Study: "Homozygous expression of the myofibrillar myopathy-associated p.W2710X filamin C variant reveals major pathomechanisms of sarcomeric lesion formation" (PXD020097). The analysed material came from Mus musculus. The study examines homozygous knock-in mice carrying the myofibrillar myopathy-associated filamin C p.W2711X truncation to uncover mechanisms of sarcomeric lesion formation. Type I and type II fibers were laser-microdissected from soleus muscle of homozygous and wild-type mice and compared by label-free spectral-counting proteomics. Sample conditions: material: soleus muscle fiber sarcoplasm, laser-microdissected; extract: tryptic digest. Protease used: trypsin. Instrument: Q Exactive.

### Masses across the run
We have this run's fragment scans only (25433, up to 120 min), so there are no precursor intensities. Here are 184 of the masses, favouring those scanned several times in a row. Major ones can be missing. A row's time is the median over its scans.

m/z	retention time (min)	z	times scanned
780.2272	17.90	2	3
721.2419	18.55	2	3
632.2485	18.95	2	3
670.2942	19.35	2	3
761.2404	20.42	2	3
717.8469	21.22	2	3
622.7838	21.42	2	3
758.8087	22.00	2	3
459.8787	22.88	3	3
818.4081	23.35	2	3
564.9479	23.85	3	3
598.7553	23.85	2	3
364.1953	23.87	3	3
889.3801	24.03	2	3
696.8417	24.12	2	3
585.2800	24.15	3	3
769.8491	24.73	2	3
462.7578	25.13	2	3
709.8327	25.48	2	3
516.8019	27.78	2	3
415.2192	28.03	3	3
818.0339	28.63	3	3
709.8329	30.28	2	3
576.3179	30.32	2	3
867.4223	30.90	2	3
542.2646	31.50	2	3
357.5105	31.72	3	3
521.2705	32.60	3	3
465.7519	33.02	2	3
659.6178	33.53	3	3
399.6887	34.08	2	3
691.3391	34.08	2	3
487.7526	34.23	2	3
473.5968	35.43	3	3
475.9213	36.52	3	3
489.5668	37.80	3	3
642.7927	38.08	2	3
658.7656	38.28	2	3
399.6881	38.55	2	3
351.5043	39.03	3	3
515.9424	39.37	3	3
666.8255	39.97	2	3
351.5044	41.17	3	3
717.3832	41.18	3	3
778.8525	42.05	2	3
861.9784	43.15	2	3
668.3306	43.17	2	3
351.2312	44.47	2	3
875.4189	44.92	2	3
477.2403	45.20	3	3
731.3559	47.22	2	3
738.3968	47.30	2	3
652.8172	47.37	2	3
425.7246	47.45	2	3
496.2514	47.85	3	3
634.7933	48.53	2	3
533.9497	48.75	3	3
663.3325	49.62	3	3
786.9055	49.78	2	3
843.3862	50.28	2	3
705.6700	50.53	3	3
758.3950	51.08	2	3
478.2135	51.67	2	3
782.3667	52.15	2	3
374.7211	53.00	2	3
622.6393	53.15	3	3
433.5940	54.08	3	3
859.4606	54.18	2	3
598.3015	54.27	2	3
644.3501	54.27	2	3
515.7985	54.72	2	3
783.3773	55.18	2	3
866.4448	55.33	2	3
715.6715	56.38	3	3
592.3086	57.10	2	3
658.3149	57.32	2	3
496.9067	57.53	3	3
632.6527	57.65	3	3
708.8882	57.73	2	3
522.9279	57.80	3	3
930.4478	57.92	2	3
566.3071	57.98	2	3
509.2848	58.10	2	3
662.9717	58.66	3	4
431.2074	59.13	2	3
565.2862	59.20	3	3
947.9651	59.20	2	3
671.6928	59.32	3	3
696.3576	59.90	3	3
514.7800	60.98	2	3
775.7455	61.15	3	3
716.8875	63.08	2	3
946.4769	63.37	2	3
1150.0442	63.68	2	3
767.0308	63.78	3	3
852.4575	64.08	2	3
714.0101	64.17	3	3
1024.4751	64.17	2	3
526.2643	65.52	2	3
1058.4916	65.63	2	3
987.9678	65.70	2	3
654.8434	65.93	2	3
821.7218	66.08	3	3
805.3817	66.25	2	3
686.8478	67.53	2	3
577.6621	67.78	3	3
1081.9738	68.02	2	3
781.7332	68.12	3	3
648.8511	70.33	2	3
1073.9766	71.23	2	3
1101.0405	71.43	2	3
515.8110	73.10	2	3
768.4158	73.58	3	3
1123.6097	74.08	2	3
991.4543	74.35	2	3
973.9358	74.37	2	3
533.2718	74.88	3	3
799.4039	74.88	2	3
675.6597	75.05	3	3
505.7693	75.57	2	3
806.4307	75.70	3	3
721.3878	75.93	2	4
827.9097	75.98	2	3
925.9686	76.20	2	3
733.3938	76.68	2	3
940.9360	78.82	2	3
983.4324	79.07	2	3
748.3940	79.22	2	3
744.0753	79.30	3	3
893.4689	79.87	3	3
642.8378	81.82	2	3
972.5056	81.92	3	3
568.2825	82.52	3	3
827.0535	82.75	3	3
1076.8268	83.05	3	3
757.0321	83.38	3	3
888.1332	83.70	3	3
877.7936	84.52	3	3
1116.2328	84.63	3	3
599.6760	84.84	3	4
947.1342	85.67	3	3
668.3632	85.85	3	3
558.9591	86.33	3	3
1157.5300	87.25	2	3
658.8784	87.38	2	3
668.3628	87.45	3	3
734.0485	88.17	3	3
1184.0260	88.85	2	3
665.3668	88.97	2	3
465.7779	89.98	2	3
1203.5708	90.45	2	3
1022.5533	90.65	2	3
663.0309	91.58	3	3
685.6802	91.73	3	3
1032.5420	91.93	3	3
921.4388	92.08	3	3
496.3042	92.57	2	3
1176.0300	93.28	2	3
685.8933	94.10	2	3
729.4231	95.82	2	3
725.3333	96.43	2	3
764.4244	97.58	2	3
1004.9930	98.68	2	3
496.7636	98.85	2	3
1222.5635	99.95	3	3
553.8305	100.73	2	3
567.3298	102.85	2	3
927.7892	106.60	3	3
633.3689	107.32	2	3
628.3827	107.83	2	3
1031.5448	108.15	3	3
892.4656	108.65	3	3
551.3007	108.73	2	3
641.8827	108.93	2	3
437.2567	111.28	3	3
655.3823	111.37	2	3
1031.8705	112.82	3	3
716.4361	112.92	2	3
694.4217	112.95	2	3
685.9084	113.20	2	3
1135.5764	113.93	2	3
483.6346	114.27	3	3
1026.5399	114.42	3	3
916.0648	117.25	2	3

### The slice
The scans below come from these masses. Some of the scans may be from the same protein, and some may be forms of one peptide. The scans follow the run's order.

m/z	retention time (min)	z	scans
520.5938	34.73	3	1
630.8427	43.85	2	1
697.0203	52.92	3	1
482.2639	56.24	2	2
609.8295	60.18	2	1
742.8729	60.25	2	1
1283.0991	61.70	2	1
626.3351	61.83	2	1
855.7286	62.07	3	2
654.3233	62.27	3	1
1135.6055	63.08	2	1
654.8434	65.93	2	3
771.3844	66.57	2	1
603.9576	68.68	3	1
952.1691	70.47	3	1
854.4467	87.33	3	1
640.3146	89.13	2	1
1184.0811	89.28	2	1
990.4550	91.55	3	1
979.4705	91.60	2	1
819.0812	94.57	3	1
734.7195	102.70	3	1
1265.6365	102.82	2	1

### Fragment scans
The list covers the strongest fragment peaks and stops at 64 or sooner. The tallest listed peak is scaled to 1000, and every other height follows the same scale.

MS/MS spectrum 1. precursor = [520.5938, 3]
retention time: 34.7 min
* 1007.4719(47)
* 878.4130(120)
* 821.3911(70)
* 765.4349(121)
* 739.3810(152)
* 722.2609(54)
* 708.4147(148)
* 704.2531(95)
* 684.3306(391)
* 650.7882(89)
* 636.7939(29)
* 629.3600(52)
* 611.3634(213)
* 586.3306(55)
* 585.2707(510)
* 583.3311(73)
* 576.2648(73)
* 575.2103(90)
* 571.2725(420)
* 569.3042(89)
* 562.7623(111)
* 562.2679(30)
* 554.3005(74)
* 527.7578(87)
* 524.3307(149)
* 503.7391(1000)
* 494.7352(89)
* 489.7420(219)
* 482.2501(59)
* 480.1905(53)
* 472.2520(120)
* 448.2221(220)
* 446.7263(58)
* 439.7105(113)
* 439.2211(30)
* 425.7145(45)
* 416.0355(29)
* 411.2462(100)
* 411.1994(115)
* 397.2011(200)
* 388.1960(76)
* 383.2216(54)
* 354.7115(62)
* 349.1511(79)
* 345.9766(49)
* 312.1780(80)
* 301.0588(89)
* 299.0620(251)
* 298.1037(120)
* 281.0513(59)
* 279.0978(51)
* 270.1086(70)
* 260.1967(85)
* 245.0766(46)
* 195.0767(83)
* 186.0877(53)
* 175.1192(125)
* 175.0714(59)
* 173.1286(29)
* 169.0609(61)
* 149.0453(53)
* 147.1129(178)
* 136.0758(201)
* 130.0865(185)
Identified fragments:
  130.0865 y1-NH3
  136.0758 imm. Y
  147.1129 y1
  175.0714 a2
  186.0877 int GQ
  260.1967 y2
  349.1511 int GQY
  411.1994 b7++
  439.7105 b8++
  472.2520 b4
  480.1905 int GQYM
  482.2501 y12+++
  494.7352 b9-H2O++
  503.7391 b9++
  554.3005 y4
  569.3042 b5
  576.2648 b10-H2O++
  585.2707 b10++
  650.7882 b11++
  684.3306 b6
  739.3810 y6
  821.3911 b7
  878.4130 b8
Top candidate: DSLRPDHGQYMIK (prob. 99%)

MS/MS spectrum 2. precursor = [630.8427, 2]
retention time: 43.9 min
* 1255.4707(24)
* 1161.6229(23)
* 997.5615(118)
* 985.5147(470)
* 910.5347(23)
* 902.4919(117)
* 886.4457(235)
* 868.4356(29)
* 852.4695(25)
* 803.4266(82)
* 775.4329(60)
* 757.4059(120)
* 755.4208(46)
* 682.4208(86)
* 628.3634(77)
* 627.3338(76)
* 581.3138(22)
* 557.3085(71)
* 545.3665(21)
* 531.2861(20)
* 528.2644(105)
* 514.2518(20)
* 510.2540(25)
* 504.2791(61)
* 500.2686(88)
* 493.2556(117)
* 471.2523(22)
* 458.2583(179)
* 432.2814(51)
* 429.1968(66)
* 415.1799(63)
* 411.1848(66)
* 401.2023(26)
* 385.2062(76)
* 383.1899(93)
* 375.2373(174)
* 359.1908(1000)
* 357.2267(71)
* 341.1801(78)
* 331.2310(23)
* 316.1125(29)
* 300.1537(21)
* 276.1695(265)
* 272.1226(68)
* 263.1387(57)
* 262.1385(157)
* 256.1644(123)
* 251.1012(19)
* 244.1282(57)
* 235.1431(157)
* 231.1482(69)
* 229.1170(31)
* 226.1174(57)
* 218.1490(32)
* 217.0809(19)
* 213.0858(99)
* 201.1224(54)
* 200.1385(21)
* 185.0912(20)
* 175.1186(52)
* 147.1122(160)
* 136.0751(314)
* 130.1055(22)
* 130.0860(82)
Identified fragments:
  130.0860 y1-NH3
  147.1122 y1
  185.0912 int PD-CO
  201.1224 int VE-CO
  213.0858 int PD
  229.1170 int VE
  244.1282 y2-H2O
  262.1385 y2
  276.1695 b2
  300.1537 int EGI
  316.1125 int EEG
  341.1801 y3-H2O
  357.2267 b3-H2O
  359.1908 y3
  375.2373 b3
  415.1799 int VEEG
  429.1968 int EEGI
  458.2583 y4
  504.2791 b4
  557.3085 y10++
  628.3634 y6
  757.4059 y7
  775.4329 a7
  803.4266 b7
  868.4356 y8-H2O
  886.4457 y8
  902.4919 b8
  985.5147 y9
Top candidate: FKVEEGIVPDK (prob. 99%)

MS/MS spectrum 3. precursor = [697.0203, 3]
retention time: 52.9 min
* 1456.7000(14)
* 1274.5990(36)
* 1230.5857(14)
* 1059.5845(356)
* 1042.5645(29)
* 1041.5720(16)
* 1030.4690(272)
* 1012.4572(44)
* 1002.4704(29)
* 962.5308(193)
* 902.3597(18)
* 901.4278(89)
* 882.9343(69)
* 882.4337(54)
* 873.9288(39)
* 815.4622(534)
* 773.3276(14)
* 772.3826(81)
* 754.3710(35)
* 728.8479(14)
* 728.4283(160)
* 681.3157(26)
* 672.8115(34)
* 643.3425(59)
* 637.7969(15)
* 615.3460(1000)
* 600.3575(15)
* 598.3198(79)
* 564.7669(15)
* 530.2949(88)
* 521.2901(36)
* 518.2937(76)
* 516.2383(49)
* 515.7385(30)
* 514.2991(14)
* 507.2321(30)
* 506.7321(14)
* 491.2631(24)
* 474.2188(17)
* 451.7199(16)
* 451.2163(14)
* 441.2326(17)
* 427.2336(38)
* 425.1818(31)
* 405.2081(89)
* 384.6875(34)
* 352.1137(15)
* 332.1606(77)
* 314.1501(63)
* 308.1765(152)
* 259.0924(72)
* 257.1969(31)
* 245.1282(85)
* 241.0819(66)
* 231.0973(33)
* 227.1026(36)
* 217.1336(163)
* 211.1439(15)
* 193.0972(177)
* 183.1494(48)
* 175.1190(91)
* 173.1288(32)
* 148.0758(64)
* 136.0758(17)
Identified fragments:
  175.1190 y1
  183.1494 int LP-CO
  211.1439 int LP
  217.1336 int PF-CO
  227.1026 int EP
  231.0973 int TE
  241.0819 int EE-H2O
  245.1282 int PF
  257.1969 b2
  259.0924 int EE
  308.1765 y5++
  314.1501 int PFS-H2O
  332.1606 int PFS
  405.2081 y3
  441.2326 int PLTE
  451.2163 b8++
  451.7199 b8++ iso1
  506.7321 b9-H2O++
  514.2991 b5
  515.7385 b9++
  518.2937 y4
  521.2901 y9-H2O++
  530.2949 y9++
  598.3198 y5-NH3
  615.3460 y5
  637.7969 b11++
  643.3425 b6
  681.3157 b12++
  728.4283 y6
  728.8479 b13-H2O++
  754.3710 b7-H2O
  772.3826 b7
  815.4622 y7
  901.4278 b8
  962.5308 y8
  1002.4704 a9
  1012.4572 b9-H2O
  1030.4690 b9
  1041.5720 y9-H2O
  1042.5645 y9-NH3
  1059.5845 y9
  1274.5990 b11
  1456.7000 b13-H2O
Top candidate: KKGEAEEEEPFSLPLTER (prob. 99%)

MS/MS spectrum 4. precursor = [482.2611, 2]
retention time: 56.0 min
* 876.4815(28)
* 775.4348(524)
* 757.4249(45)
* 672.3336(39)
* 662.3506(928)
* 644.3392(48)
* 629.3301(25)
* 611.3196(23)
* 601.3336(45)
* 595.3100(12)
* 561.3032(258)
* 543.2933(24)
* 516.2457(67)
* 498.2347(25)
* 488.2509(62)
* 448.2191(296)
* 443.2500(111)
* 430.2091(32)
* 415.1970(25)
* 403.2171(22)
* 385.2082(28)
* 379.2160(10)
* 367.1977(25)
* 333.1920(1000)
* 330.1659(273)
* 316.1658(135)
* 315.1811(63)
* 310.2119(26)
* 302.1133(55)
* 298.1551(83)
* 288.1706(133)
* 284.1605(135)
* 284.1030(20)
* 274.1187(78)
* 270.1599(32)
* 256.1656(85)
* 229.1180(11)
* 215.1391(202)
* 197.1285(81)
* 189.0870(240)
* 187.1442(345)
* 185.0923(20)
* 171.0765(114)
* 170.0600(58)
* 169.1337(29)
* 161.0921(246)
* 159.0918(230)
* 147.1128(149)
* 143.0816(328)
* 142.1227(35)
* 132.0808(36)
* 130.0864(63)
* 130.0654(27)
Identified fragments:
  130.0864 y1-NH3
  147.1128 y1
  159.0918 imm. W
  161.0921 a2
  171.0765 b2-H2O
  187.1442 int TI-CO
  189.0870 b2
  197.1285 int TI-H2O
  215.1391 int TI
  229.1180 int LD
  274.1187 int DW-CO
  284.1605 b3-H2O
  302.1133 int DW
  315.1811 y2-H2O
  316.1658 y2-NH3
  330.1659 int TLD
  333.1920 y2
  379.2160 y6-H2O++
  385.2082 b4-H2O
  403.2171 b4
  415.1970 int LDW
  430.2091 y3-H2O
  443.2500 int ITLD
  448.2191 y3
  516.2457 int TLDW
  543.2933 y4-H2O
  561.3032 y4
  644.3392 y5-H2O
  662.3506 y5
  757.4249 y6-H2O
  775.4348 y6
  876.4815 y7
Top candidate: STITLDWK (prob. 99%)

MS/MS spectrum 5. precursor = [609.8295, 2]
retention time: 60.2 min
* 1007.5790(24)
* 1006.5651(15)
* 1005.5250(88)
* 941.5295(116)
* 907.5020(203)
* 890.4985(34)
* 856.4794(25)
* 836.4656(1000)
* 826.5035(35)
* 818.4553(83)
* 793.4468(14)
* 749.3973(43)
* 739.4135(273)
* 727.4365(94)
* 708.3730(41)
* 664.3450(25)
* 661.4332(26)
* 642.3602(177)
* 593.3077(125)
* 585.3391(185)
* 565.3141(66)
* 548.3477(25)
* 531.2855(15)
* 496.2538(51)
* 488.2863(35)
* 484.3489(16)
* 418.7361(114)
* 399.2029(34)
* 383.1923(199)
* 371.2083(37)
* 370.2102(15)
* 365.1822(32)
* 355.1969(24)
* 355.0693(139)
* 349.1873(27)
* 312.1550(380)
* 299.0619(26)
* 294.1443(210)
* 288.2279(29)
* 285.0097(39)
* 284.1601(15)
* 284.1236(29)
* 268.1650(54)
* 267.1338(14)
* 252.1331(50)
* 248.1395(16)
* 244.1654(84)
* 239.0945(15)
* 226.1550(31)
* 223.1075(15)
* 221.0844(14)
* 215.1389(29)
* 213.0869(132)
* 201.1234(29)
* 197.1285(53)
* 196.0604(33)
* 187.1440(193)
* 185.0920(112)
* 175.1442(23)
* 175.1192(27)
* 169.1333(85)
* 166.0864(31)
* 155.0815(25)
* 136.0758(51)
Identified fragments:
  155.0815 int PG
  169.1333 int PV-CO
  185.0920 a2
  197.1285 int PV
  213.0869 b2
  226.1550 y2-H2O
  244.1654 y2
  252.1331 int PPG
  268.1650 int PVA
  284.1601 a3
  294.1443 b3-H2O
  312.1550 b3
  349.1873 int PPGP
  355.1969 a4
  365.1822 b4-H2O
  370.2102 y7++
  383.1923 b4
  399.2029 int GPPF
  418.7361 y8++
  488.2863 y4
  496.2538 int PGPPF
  585.3391 y5
  593.3077 int PPGPPF
  642.3602 y6
  739.4135 y7
  836.4656 y8
  907.5020 y9
  1006.5651 y10
Top candidate: DPVAPPGPPFPK (prob. 99%)

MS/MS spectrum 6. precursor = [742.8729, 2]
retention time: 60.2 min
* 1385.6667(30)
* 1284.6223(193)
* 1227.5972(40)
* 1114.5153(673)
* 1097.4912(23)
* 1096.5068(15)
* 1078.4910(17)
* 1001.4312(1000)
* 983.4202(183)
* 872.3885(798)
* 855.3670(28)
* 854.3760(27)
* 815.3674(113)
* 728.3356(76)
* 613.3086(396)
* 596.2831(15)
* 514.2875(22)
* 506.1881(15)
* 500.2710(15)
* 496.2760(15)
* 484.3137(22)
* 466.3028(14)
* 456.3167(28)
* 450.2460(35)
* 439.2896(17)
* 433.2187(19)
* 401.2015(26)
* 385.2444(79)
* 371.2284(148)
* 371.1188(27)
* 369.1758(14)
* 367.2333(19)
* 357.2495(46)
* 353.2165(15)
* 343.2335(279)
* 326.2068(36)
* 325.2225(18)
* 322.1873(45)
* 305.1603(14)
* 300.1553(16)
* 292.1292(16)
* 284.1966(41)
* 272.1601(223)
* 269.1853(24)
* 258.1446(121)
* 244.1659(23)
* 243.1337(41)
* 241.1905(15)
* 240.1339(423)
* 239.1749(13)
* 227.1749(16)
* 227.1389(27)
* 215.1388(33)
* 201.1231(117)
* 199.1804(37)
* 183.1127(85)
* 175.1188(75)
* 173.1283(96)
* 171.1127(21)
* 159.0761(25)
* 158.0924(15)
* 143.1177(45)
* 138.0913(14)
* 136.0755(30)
Identified fragments:
  136.0755 imm. Y
  143.1177 int GL-CO
  158.0924 y1-NH3
  159.0761 int TG
  171.1127 int GL
  173.1283 a2
  175.1188 y1
  183.1127 b2-H2O
  199.1804 int LI-CO
  201.1231 b2
  215.1388 int IE-CO
  227.1749 int LI
  240.1339 b3-H2O
  243.1337 int IE
  258.1446 b3
  272.1601 int TGL
  284.1966 int GLI
  292.1292 int YQ
  300.1553 int IEG
  305.1603 y2-NH3
  322.1873 y2
  343.2335 a4
  353.2165 b4-H2O
  371.2284 b4
  385.2444 int TGLI
  433.2187 y3-NH3
  450.2460 y3
  456.3167 a5
  466.3028 b5-H2O
  484.3137 b5
  596.2831 y4-NH3
  613.3086 y4
  728.3356 y5
  815.3674 y6
  854.3760 y7-H2O
  855.3670 y7-NH3
  872.3885 y7
  983.4202 y8-H2O
  1001.4312 y8
  1096.5068 y9-H2O
  1097.4912 y9-NH3
  1114.5153 y9
  1227.5972 y10
  1284.6223 y11
  1385.6667 y12
Top candidate: VTGLIEGSDYQFR (prob. 99%)

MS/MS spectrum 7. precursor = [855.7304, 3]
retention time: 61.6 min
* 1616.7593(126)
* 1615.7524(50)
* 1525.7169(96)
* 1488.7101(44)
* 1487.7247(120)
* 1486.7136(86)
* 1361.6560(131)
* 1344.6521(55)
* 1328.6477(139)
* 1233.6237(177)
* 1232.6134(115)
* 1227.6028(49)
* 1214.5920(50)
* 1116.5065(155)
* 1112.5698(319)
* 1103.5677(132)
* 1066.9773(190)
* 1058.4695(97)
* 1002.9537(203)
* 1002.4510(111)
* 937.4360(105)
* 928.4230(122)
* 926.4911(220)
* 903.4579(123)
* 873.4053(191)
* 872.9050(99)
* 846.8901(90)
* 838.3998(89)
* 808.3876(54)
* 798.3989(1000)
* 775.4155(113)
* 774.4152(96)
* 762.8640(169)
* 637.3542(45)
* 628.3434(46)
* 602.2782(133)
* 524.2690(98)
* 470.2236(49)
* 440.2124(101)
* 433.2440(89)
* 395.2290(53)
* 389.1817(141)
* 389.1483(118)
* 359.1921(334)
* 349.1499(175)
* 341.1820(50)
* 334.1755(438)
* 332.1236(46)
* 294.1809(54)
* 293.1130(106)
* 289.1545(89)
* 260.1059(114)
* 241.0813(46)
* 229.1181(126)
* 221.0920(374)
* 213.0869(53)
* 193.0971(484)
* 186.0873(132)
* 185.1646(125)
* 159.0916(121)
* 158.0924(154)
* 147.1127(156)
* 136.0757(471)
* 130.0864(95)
Identified fragments:
  130.0864 y1-NH3
  136.0757 imm. Y
  147.1127 y1
  159.0916 imm. W
  193.0971 a2
  213.0869 int PD
  221.0920 b2
  229.1181 int VE
  260.1059 int MQ
  334.1755 b3
  341.1820 y3-H2O
  359.1921 y3
  389.1483 int EMQ
  433.2440 b4
  440.2124 int PVNE
  470.2236 y4-H2O
  602.2782 y5
  798.3989 y7
  808.3876 y14++
  872.9050 y15++
  873.4053 y15++ iso1
  926.4911 y8
  928.4230 y16-NH3++
  1002.4510 y17++
  1002.9537 y17++ iso1
  1058.4695 y18-NH3++
  1066.9773 y18++
  1112.5698 y9
  1116.5065 y19++
  1227.6028 y10
  1328.6477 y11
  1486.7136 y13
  1487.7247 y13 iso1
  1615.7524 y14
Top candidate: GYIVEMQEEGTTDWKPVNEPDK (prob. 99%)
Probably mixed in: NAYEESLEHLETFK (2+), giving b2 186.0873, y2 294.1809, b3 349.1499, y3 395.2290, y4 524.2690, y5 637.3542, y6 774.4152, y7 903.4579, y9 1103.5677, y10 1232.6134, y11 1361.6560

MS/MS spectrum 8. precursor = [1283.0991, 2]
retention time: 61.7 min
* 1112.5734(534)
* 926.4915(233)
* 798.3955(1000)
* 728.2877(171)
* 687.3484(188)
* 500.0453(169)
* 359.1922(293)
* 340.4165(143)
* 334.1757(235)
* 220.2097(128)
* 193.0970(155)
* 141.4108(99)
The same neutral mass as scan 7, in a different charge state and at about the same time. Shared peaks include scan 7's b3, y3, y7, y8 and y9.
Identified fragments:
  193.0970 a2
  334.1757 b3
  359.1922 y3
  798.3955 y7
  926.4915 y8
  1112.5734 y9
Top candidate: GYIVEMQEEGTTDWKPVNEPDK (prob. 60%); else other (prob. 40%)

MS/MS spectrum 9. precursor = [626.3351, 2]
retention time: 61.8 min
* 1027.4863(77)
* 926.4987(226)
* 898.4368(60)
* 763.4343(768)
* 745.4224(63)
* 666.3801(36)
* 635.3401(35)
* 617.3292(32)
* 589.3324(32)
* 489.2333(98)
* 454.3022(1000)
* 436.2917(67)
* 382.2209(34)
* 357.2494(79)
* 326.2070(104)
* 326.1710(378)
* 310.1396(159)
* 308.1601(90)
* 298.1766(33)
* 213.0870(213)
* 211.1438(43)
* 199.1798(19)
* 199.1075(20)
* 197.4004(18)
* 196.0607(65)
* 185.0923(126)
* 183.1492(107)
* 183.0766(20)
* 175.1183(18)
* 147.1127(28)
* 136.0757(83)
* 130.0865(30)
Identified fragments:
  130.0865 y1-NH3
  136.0757 imm. Y
  147.1127 y1
  183.1492 int PI-CO
  185.0923 a2
  211.1438 int PI
  213.0870 b2
  298.1766 a3
  308.1601 b3-H2O
  310.1396 int PPD
  326.1710 b3
  357.2494 y3
  382.2209 y7++
  436.2917 y4-H2O
  454.3022 y4
  489.2333 b4
  617.3292 precursor-H2O++
  666.3801 y6
  745.4224 y7-H2O
  763.4343 y7
  926.4987 y8
Top candidate: DPIYPPDPPIK (prob. 99%)

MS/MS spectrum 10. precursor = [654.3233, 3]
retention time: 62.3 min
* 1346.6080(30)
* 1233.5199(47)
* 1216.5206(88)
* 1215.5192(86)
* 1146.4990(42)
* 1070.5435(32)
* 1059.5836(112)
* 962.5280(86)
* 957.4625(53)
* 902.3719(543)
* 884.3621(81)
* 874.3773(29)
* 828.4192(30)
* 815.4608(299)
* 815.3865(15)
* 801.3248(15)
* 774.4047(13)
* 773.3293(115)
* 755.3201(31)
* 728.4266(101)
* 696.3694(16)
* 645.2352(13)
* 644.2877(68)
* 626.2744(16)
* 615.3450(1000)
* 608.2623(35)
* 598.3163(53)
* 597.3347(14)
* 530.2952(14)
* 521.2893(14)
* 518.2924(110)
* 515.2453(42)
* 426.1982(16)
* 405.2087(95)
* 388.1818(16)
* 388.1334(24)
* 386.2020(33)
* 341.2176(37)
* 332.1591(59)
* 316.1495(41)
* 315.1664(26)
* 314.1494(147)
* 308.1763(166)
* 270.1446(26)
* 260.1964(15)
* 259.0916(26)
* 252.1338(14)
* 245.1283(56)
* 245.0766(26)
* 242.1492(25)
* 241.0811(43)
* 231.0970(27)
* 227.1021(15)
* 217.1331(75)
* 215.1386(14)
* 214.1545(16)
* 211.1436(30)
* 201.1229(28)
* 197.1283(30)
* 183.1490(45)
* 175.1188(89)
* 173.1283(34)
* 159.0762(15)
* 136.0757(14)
Compared with scan 3, this peptide measures about 128.09 Da lighter. Shared peaks include that scan's y4, y5, y5++, y6, y7, y8, y9 and y9++. Moved by the same mass: scan 3's b5 to 386.2020 (b4 here), b6 to 515.2453 (b5 here), b7 to 644.2877 (b6 here), b8 to 773.3293 (b7 here), b9 to 902.3719 (b8 here).
Identified fragments:
  173.1283 int SL-CO
  175.1188 y1
  183.1490 int LP-CO
  197.1283 int LT-H2O
  201.1229 int SL
  211.1436 int LP
  215.1386 int LT
  217.1331 int PF-CO
  227.1021 int EP
  231.0970 int TE
  241.0811 int EE-H2O
  245.1283 int PF
  259.0916 int EE
  308.1763 y5++
  314.1494 int PFS-H2O
  315.1664 b3
  332.1591 int PFS
  386.2020 b4
  388.1334 int EEE
  388.1818 y3-NH3
  405.2087 y3
  515.2453 b5
  518.2924 y4
  521.2893 y9-H2O++
  530.2952 y9++
  597.3347 y5-H2O
  598.3163 y5-NH3
  608.2623 b11-H2O++
  615.3450 y5
  626.2744 b6-H2O
  644.2877 b6
  728.4266 y6
  755.3201 b7-H2O
  773.3293 b7
  815.3865 y14-NH3++
  815.4608 y7
  874.3773 a8
  884.3621 b8-H2O
  902.3719 b8
  962.5280 y8
  1059.5836 y9
  1146.4990 b10
  1215.5192 b11-H2O
  1216.5206 b11-H2O iso1
  1233.5199 b11
  1346.6080 b12
Top candidate: KGEAEEEEPFSLPLTER (prob. 99%)

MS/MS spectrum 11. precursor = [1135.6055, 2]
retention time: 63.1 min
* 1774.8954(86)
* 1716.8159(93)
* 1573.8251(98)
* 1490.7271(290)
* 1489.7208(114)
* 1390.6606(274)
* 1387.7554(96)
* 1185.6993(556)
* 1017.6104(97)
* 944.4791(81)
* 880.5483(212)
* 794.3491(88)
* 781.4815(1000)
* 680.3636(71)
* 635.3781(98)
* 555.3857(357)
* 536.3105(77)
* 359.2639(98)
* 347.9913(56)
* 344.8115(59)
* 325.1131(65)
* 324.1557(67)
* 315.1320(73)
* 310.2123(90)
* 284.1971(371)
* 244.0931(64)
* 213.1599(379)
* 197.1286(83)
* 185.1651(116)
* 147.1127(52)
Identified fragments:
  147.1127 y1
  185.1651 a2
  197.1286 int VP
  213.1599 b2
  244.0931 int NE
  284.1971 b3
  310.2123 int PVL
  315.1320 int NEA
  324.1557 int PEP
  359.2639 y3
  536.3105 int PEPVL
  555.3857 y5
  635.3781 int PEPVLV
  680.3636 b7-NH3
  781.4815 y7
  880.5483 y8
  944.4791 y18++
  1017.6104 y9
  1185.6993 y11
  1387.7554 y13
  1390.6606 b14
  1489.7208 b15
  1573.8251 y15
Top candidate: VLAVNEAGESDPAHVPEPVLVK (prob. 99%)

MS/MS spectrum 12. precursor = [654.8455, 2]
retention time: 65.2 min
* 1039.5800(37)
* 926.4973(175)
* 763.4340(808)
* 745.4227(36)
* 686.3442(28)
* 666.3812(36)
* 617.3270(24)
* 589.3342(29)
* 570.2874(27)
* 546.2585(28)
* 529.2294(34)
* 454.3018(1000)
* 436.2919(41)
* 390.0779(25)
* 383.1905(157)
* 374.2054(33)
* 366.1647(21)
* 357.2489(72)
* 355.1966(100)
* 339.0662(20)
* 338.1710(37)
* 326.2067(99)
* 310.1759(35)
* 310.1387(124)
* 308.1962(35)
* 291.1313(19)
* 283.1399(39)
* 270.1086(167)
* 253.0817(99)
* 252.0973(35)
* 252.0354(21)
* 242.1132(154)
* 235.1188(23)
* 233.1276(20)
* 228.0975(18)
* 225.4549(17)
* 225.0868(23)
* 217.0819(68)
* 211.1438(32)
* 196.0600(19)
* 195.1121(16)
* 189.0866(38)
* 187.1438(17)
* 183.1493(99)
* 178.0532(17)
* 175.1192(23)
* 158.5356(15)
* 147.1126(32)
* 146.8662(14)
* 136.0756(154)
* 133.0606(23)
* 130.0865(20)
Identified fragments:
  130.0865 y1-NH3
  136.0756 imm. Y
  147.1126 y1
  183.1493 int PI-CO
  195.1121 int PP
  211.1438 int PI
  242.1132 a2
  252.0973 b2-H2O
  270.1086 b2
  308.1962 int PPI
  310.1387 int PPD
  355.1966 a3
  357.2489 y3
  374.2054 int PIY
  383.1905 b3
  436.2919 y4-H2O
  454.3018 y4
  546.2585 b4
  617.3270 int PPDPPI
  666.3812 y6
  745.4227 y7-H2O
  763.4340 y7
  926.4973 y8
  1039.5800 y9
Top candidate: (cam)-DPIYPPDPPIK (prob. 40%); else D(cam)PIYPPDPPIK (prob. 20%); else other (prob. 40%)

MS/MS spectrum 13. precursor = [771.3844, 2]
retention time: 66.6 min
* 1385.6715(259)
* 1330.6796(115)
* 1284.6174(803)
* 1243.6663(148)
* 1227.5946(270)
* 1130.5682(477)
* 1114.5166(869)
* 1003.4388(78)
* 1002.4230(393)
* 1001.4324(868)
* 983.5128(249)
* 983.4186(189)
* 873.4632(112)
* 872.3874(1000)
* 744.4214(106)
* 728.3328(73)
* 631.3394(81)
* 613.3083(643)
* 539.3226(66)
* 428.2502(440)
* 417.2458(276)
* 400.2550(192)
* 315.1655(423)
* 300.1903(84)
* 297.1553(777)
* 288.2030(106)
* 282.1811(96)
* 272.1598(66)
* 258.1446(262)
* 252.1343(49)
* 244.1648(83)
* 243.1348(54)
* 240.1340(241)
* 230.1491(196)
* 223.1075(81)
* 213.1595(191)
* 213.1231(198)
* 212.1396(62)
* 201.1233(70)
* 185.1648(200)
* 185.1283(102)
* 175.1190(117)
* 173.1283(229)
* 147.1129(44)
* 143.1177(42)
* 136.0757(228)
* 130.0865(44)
Compared with scan 6, this peptide measures about 57.02 Da heavier. Shared peaks include scan 6's y4, y5, y7, y8, y9, y10, y11 and y12. Shifted by that mass: scan 6's b2 to 258.1446, b3 to 315.1655, b4 to 428.2502.
Identified fragments:
  136.0757 imm. Y
  175.1190 y1
  230.1491 a2
  240.1340 b2-H2O
  243.1348 int IE
  258.1446 b2
  272.1598 int TGL
  297.1553 b3-H2O
  315.1655 b3
  400.2550 a4
  428.2502 b4
  613.3083 y4
  728.3328 y5
  872.3874 y7
  983.4186 y8-H2O
  1001.4324 y8
  1114.5166 y9
  1227.5946 y10
  1284.6174 y11
  1385.6715 y12
Top candidate: (cam)-VTGLIEGSDYQFR (prob. 90%)

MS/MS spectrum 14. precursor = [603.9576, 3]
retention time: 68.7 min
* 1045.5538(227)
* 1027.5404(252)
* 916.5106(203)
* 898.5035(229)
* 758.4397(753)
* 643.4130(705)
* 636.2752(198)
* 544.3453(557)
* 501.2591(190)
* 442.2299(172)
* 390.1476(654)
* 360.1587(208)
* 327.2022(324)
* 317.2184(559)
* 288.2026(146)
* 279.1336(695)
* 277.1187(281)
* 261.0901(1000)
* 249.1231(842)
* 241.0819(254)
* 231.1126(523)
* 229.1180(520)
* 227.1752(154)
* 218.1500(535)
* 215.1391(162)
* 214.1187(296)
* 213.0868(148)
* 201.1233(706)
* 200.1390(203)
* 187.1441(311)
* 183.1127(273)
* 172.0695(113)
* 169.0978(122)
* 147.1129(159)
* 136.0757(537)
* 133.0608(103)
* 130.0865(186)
Identified fragments:
  130.0865 y1-NH3
  147.1129 y1
  200.1390 y2-H2O
  201.1233 y2-NH3
  214.1187 int VN
  218.1500 y2
  229.1180 int EV
  249.1231 a2
  261.0901 int ME
  277.1187 b2
  317.2184 y3
  327.2022 int VNI
  360.1587 int MEV
  390.1476 b3-H2O
  442.2299 int DVNI
  544.3453 y5
  636.2752 b5
  643.4130 y6
  758.4397 y7
  898.5035 y9-H2O
  916.5106 y9
  1027.5404 y10-H2O
  1045.5538 y10
Top candidate: EFMEVEEGTDVNIVAK (prob. 99%)

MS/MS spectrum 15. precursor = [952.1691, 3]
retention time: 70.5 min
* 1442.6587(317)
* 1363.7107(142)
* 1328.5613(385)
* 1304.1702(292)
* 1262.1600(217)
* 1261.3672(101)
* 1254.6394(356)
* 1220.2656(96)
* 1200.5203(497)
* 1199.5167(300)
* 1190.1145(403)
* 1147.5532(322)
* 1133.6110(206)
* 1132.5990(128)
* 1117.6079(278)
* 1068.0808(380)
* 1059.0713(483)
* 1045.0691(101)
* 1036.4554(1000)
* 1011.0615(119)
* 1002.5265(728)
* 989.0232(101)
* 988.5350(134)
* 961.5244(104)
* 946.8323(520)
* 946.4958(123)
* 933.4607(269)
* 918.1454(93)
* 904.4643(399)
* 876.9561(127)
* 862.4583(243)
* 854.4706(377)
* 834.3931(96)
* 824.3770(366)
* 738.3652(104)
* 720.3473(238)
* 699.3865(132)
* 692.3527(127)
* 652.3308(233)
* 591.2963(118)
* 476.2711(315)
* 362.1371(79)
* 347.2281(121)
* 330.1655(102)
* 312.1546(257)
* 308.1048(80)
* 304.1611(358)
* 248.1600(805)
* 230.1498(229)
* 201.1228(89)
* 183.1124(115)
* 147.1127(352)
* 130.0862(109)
Identified fragments:
  130.0862 y1-NH3
  147.1127 y1
  230.1498 y2-H2O
  248.1600 y2
  308.1048 int FC(cam)
  347.2281 y3
  476.2711 y4
  591.2963 y5
  652.3308 b11++
  692.3527 a6
  699.3865 y13++
  720.3473 b6
  738.3652 y6
  834.3931 b7
  854.4706 y16++
  904.4643 b17++
  933.4607 b8
  946.4958 precursor-NH3+++
  961.5244 y18++
  1002.5265 b19++
  1011.0615 y19++
  1059.0713 b20++
  1068.0808 y20++
  1117.6079 y21++
  1132.5990 b21++
  1147.5532 b10
  1190.1145 b22++
  1254.6394 b23++
  1304.1702 b24++
  1363.7107 y25++
Top candidate: KGFC(cam)QVNVVDRPGPPVGPVIFDEVTK (prob. 99%)
Probably mixed in: VTEMLEYPDYELDER (2+), giving b2 201.1228, y2 304.1611, b3 330.1655, y6 824.3770, y8 1036.4554, y9 1199.5167, y10 1328.5613

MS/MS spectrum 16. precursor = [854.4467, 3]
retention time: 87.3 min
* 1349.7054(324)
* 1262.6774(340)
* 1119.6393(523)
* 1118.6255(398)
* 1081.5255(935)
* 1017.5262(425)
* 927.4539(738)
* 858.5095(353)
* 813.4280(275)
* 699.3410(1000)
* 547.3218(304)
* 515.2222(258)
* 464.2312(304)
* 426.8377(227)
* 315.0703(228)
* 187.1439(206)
Identified fragments:
  464.2312 b8++
  515.2222 b4
  547.3218 y4
  699.3410 b6
  858.5095 y7
  927.4539 b8
  1081.5255 b10-H2O
  1118.6255 y9
  1262.6774 y11
  1349.7054 y12
Top candidate: (cam)-RGDEIALDATISGSPYPTITWIK (prob. 30%); else other (prob. 70%)

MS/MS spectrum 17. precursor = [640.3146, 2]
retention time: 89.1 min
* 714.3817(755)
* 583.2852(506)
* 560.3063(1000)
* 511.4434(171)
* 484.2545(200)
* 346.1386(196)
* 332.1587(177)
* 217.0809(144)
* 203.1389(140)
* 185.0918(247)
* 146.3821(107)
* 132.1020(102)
Identified fragments:
  132.1020 y1
  203.1389 y2
  217.0809 b2
  332.1587 int PYA
  346.1386 b3-H2O
  560.3063 y5
  583.2852 int PGPPYA
  714.3817 y7
Top candidate: DTFTTPGPPYAL (prob. 90%)

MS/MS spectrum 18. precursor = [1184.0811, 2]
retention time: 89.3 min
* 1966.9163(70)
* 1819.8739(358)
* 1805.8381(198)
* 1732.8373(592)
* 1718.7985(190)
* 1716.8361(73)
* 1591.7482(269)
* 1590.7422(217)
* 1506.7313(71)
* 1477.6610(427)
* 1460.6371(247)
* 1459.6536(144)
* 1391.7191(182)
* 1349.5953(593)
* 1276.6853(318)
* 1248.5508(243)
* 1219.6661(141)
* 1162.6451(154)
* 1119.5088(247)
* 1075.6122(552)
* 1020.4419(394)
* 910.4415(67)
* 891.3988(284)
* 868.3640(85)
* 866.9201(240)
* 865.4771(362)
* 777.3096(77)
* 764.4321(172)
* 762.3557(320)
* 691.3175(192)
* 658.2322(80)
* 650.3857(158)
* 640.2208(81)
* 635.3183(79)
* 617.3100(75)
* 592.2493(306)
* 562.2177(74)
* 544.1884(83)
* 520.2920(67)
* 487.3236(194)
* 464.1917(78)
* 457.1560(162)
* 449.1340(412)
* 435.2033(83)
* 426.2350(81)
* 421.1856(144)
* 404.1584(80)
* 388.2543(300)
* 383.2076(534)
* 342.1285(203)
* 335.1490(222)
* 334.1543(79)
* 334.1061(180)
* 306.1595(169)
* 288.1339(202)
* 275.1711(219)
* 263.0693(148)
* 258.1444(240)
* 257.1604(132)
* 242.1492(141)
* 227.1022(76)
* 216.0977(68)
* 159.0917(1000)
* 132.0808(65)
Identified fragments:
  159.0917 imm. W
  216.0977 int TN
  227.1022 int PE
  242.1492 int IQ
  257.1604 y2-H2O
  258.1444 y2-NH3
  275.1711 y2
  288.1339 int TW
  306.1595 int WF-CO
  334.1543 int WF
  342.1285 int PED
  383.2076 b3-H2O
  388.2543 y3
  421.1856 int WFS
  426.2350 int PITN
  435.2033 int TWF
  457.1560 int PEDD
  487.3236 y4
  617.3100 b5-H2O
  635.3183 b5
  650.3857 y5
  764.4321 y6
  865.4771 y7
  866.9201 y16++
  910.4415 y17++
  1075.6122 y9
  1162.6451 y10
  1219.6661 y11
  1276.6853 y12
  1391.7191 y13
  1506.7313 y14
  1732.8373 y16
  1819.8739 y17
Top candidate: LTWFSPEDDGGSPITNYVIQK (prob. 99%)
Probably mixed in: M(ox)DADLSQLQTEVEEAVQEC(cam)R (2+), giving b2 263.0693, b3 334.1061, y2 335.1490, b4 449.1340, y3 464.1917, b5 562.2177, y4 592.2493, y5 691.3175, y6 762.3557, b7 777.3096, y7 891.3988, y8 1020.4419, y9 1119.5088, y10 1248.5508, y11 1349.5953, y12 1477.6610, y13 1590.7422, y14 1718.7985, y15 1805.8381

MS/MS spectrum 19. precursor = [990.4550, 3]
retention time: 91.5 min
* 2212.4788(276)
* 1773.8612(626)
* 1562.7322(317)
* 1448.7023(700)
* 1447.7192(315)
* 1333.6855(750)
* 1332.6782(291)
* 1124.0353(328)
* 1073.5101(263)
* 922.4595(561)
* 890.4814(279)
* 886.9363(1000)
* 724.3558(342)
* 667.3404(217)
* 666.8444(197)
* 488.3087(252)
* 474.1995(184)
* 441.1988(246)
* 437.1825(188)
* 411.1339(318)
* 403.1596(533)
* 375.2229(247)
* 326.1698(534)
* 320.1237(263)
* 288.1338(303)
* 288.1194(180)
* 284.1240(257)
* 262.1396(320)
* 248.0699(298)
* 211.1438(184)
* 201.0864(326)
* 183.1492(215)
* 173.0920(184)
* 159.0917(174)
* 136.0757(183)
Identified fragments:
  136.0757 imm. Y
  159.0917 imm. W
  173.0920 a2
  183.1492 int PL-CO
  201.0864 b2
  211.1438 int PL
  248.0699 int SC(cam)
  262.1396 y2
  284.1240 int DAP
  288.1194 b3
  288.1338 int TW
  326.1698 int PLD
  375.2229 y3
  403.1596 int TWD
  411.1339 int SC(cam)Y
  437.1825 int C(cam)YL
  441.1988 int PLDN(deam)
  474.1995 int TWDA
  488.3087 y4
  666.8444 y12++
  667.3404 y12++ iso1
  724.3558 y13++
  886.9363 y16++
  922.4595 y17++
  1332.6782 y12
  1447.7192 y13
  1562.7322 y14
Top candidate: AESC(cam)YLTWDAPLDN(deam)GGSEITHYIIDK (prob. 90%)

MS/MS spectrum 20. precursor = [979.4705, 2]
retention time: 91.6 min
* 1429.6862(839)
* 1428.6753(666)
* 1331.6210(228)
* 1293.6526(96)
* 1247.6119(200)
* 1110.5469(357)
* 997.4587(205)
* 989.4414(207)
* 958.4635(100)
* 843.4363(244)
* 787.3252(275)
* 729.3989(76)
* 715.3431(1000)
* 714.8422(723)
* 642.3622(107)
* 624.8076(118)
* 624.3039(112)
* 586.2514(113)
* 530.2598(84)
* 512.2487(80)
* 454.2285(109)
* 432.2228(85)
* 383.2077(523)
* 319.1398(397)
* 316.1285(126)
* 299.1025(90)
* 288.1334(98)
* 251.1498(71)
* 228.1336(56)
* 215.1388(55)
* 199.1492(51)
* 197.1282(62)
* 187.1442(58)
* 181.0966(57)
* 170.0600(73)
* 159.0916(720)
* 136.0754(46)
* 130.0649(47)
Identified fragments:
  136.0754 imm. Y
  159.0916 imm. W
  187.1442 a2
  197.1282 b2-H2O
  215.1388 b2
  251.1498 int LH
  288.1334 int TW
  316.1285 int WE
  319.1398 y2
  383.2077 b3-H2O
  432.2228 y3
  512.2487 b4-H2O
  530.2598 b4
  586.2514 int PPEFD
  642.3622 y5
  714.8422 y13++
  715.3431 y13++ iso1
  729.3989 y6
  843.4363 y8
  958.4635 y9
  1331.6210 y12
  1428.6753 y13
  1429.6862 y13 iso1
Top candidate: LTWEPPEFDGGSPILHY (prob. 99%)

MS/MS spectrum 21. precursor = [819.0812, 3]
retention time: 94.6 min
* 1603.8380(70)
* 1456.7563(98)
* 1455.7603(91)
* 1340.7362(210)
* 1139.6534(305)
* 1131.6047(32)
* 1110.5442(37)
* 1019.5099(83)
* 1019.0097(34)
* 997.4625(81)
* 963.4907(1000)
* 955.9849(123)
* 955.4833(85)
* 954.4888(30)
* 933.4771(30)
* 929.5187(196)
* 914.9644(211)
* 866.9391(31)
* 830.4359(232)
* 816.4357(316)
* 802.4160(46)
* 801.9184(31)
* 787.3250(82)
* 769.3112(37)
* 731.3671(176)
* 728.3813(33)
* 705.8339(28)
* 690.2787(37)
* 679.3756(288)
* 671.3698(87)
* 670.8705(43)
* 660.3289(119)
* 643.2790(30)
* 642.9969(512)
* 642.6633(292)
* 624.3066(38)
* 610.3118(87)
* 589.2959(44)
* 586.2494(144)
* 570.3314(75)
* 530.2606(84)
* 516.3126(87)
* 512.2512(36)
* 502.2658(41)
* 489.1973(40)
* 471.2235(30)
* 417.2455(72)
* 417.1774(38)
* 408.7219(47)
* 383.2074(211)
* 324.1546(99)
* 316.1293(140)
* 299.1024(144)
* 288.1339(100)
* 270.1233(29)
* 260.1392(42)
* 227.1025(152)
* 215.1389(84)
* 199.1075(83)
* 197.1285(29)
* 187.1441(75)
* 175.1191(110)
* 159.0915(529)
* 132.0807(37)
Relative to scan 20, the neutral mass is about 497.30 Da heavier. Shared peaks include scan 20's b2 and b4. Moved by the same mass: scan 20's y2 to 816.4357 (y6 here), y3 to 929.5187 (y7 here), y5 to 1139.6534 (y9 here), y8 to 1340.7362 (y12 here), y9 to 1455.7603 (y13 here).
Identified fragments:
  159.0915 imm. W
  175.1191 y1
  187.1441 a2
  197.1285 b2-H2O
  199.1075 int EP-CO
  215.1389 b2
  227.1025 int EP
  260.1392 int TW-CO
  270.1233 int TW-H2O
  288.1339 int TW
  316.1293 int WE
  324.1546 int EPP
  383.2074 b3-H2O
  408.7219 y6++
  417.1774 int TWE
  417.2455 y3
  471.2235 int PPEF
  489.1973 int PEFD
  502.2658 a4
  512.2512 b4-H2O
  516.3126 y4
  530.2606 b4
  570.3314 y9++
  586.2494 int PPEFD
  670.8705 y12++
  679.3756 y5
  728.3813 y13++
  801.9184 y14++
  802.4160 y14++ iso1
  816.4357 y6
  914.9644 y16++
  929.5187 y7
  954.4888 y17-H2O++
  963.4907 y17++
  1019.0097 y18-H2O++
  1139.6534 y9
  1340.7362 y12
  1455.7603 y13
  1456.7563 y13 iso1
Top candidate: LTWEPPEFDGGSPILHYVLER (prob. 99%)

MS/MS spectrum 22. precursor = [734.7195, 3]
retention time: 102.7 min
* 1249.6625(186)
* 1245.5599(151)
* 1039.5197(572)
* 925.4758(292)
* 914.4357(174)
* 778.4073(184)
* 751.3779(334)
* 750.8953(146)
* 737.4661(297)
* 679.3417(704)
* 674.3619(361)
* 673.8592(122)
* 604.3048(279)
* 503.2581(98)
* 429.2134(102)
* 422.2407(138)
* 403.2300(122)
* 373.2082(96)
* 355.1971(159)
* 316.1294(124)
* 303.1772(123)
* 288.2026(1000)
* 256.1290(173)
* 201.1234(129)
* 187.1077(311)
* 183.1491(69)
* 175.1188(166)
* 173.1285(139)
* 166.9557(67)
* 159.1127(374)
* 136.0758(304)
Identified fragments:
  159.1127 a2
  175.1188 y1
  187.1077 b2
  256.1290 b3-H2O
  288.2026 y2
  355.1971 b4-H2O
  373.2082 b4
  403.2300 y3
  422.2407 int PPIN
  673.8592 y11++
  679.3417 y5
  750.8953 y13++
  778.4073 y6
  925.4758 y7
  1039.5197 y8
  1249.6625 y10
Top candidate: SVSVLDTPGPPINFVFEDIR (prob. 99%)

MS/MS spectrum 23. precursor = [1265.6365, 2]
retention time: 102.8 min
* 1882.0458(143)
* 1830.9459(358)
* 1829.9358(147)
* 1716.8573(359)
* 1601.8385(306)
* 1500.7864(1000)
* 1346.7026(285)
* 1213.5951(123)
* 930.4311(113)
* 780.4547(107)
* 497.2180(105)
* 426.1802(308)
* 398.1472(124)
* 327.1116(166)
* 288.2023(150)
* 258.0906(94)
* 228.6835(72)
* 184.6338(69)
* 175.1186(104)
Identified fragments:
  175.1186 y1
  258.0906 int PC(cam)
  288.2023 y2
  398.1472 b4-H2O
  497.2180 b5-H2O
  1346.7026 y11
  1500.7864 y13
  1601.8385 y14
  1716.8573 y15
  1829.9358 y16
Top candidate: APC(cam)SVSVLDTPGPPINFVFEDIR (prob. 90%)

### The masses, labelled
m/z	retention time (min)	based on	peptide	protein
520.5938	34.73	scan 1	DSLRPDHGQYMIK	Ttn
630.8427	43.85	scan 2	FKVEEGIVPDK	Ttn
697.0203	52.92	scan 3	KKGEAEEEEPFSLPLTER	Ttn
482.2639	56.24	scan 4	STITLDWK	Ttn
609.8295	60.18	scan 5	DPVAPPGPPFPK	Ttn
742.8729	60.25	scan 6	VTGLIEGSDYQFR	Ttn
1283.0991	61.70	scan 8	GYIVEMQEEGTTDWKPVNEPDK (uncertain)	Ttn, if the peptide is right
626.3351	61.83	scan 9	DPIYPPDPPIK	Ttn
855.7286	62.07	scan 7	GYIVEMQEEGTTDWKPVNEPDK	Ttn
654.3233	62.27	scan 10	KGEAEEEEPFSLPLTER	Ttn
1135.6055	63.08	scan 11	VLAVNEAGESDPAHVPEPVLVK	Ttn
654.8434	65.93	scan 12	(cam)-DPIYPPDPPIK (only a guess)	Ttn, if the peptide is right
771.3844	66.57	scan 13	(cam)-VTGLIEGSDYQFR	Ttn
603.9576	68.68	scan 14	EFMEVEEGTDVNIVAK	Ttn
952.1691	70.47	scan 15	KGFC(cam)QVNVVDRPGPPVGPVIFDEVTK	Ttn
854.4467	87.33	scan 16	(cam)-RGDEIALDATISGSPYPTITWIK (only a guess)	Ttn, if the peptide is right
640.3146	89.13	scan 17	DTFTTPGPPYAL	Ttn
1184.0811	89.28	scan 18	LTWFSPEDDGGSPITNYVIQK	Ttn
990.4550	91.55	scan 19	AESC(cam)YLTWDAPLDN(deam)GGSEITHYIIDK	Ttn
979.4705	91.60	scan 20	LTWEPPEFDGGSPILHY	Ttn
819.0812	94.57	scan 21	LTWEPPEFDGGSPILHYVLER	Ttn
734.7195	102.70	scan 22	SVSVLDTPGPPINFVFEDIR	Ttn
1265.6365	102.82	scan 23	APC(cam)SVSVLDTPGPPINFVFEDIR	Ttn

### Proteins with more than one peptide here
- Scans 1, 2, 3, 4, 5, 6, 7, 9, 10, 11, 13, 14, 15, 17, 18, 19, 20, 21, 22 and 23: 19 peptides of Titin (Ttn, A2ASS6). These scans cover residues 15968-15979, 16133-16143, 16287-16307, 16525-16542, 16559-16571, 16581-16603, 17098-17105, 17300-17325, 17527-17548, 17796-17806, 17913-17928, 18171-18183, 18206-18217, 18424-18444, 18690-18715 and 18978-18999 of its 35213 residues. Scans 8, 12 and 16 may belong here too.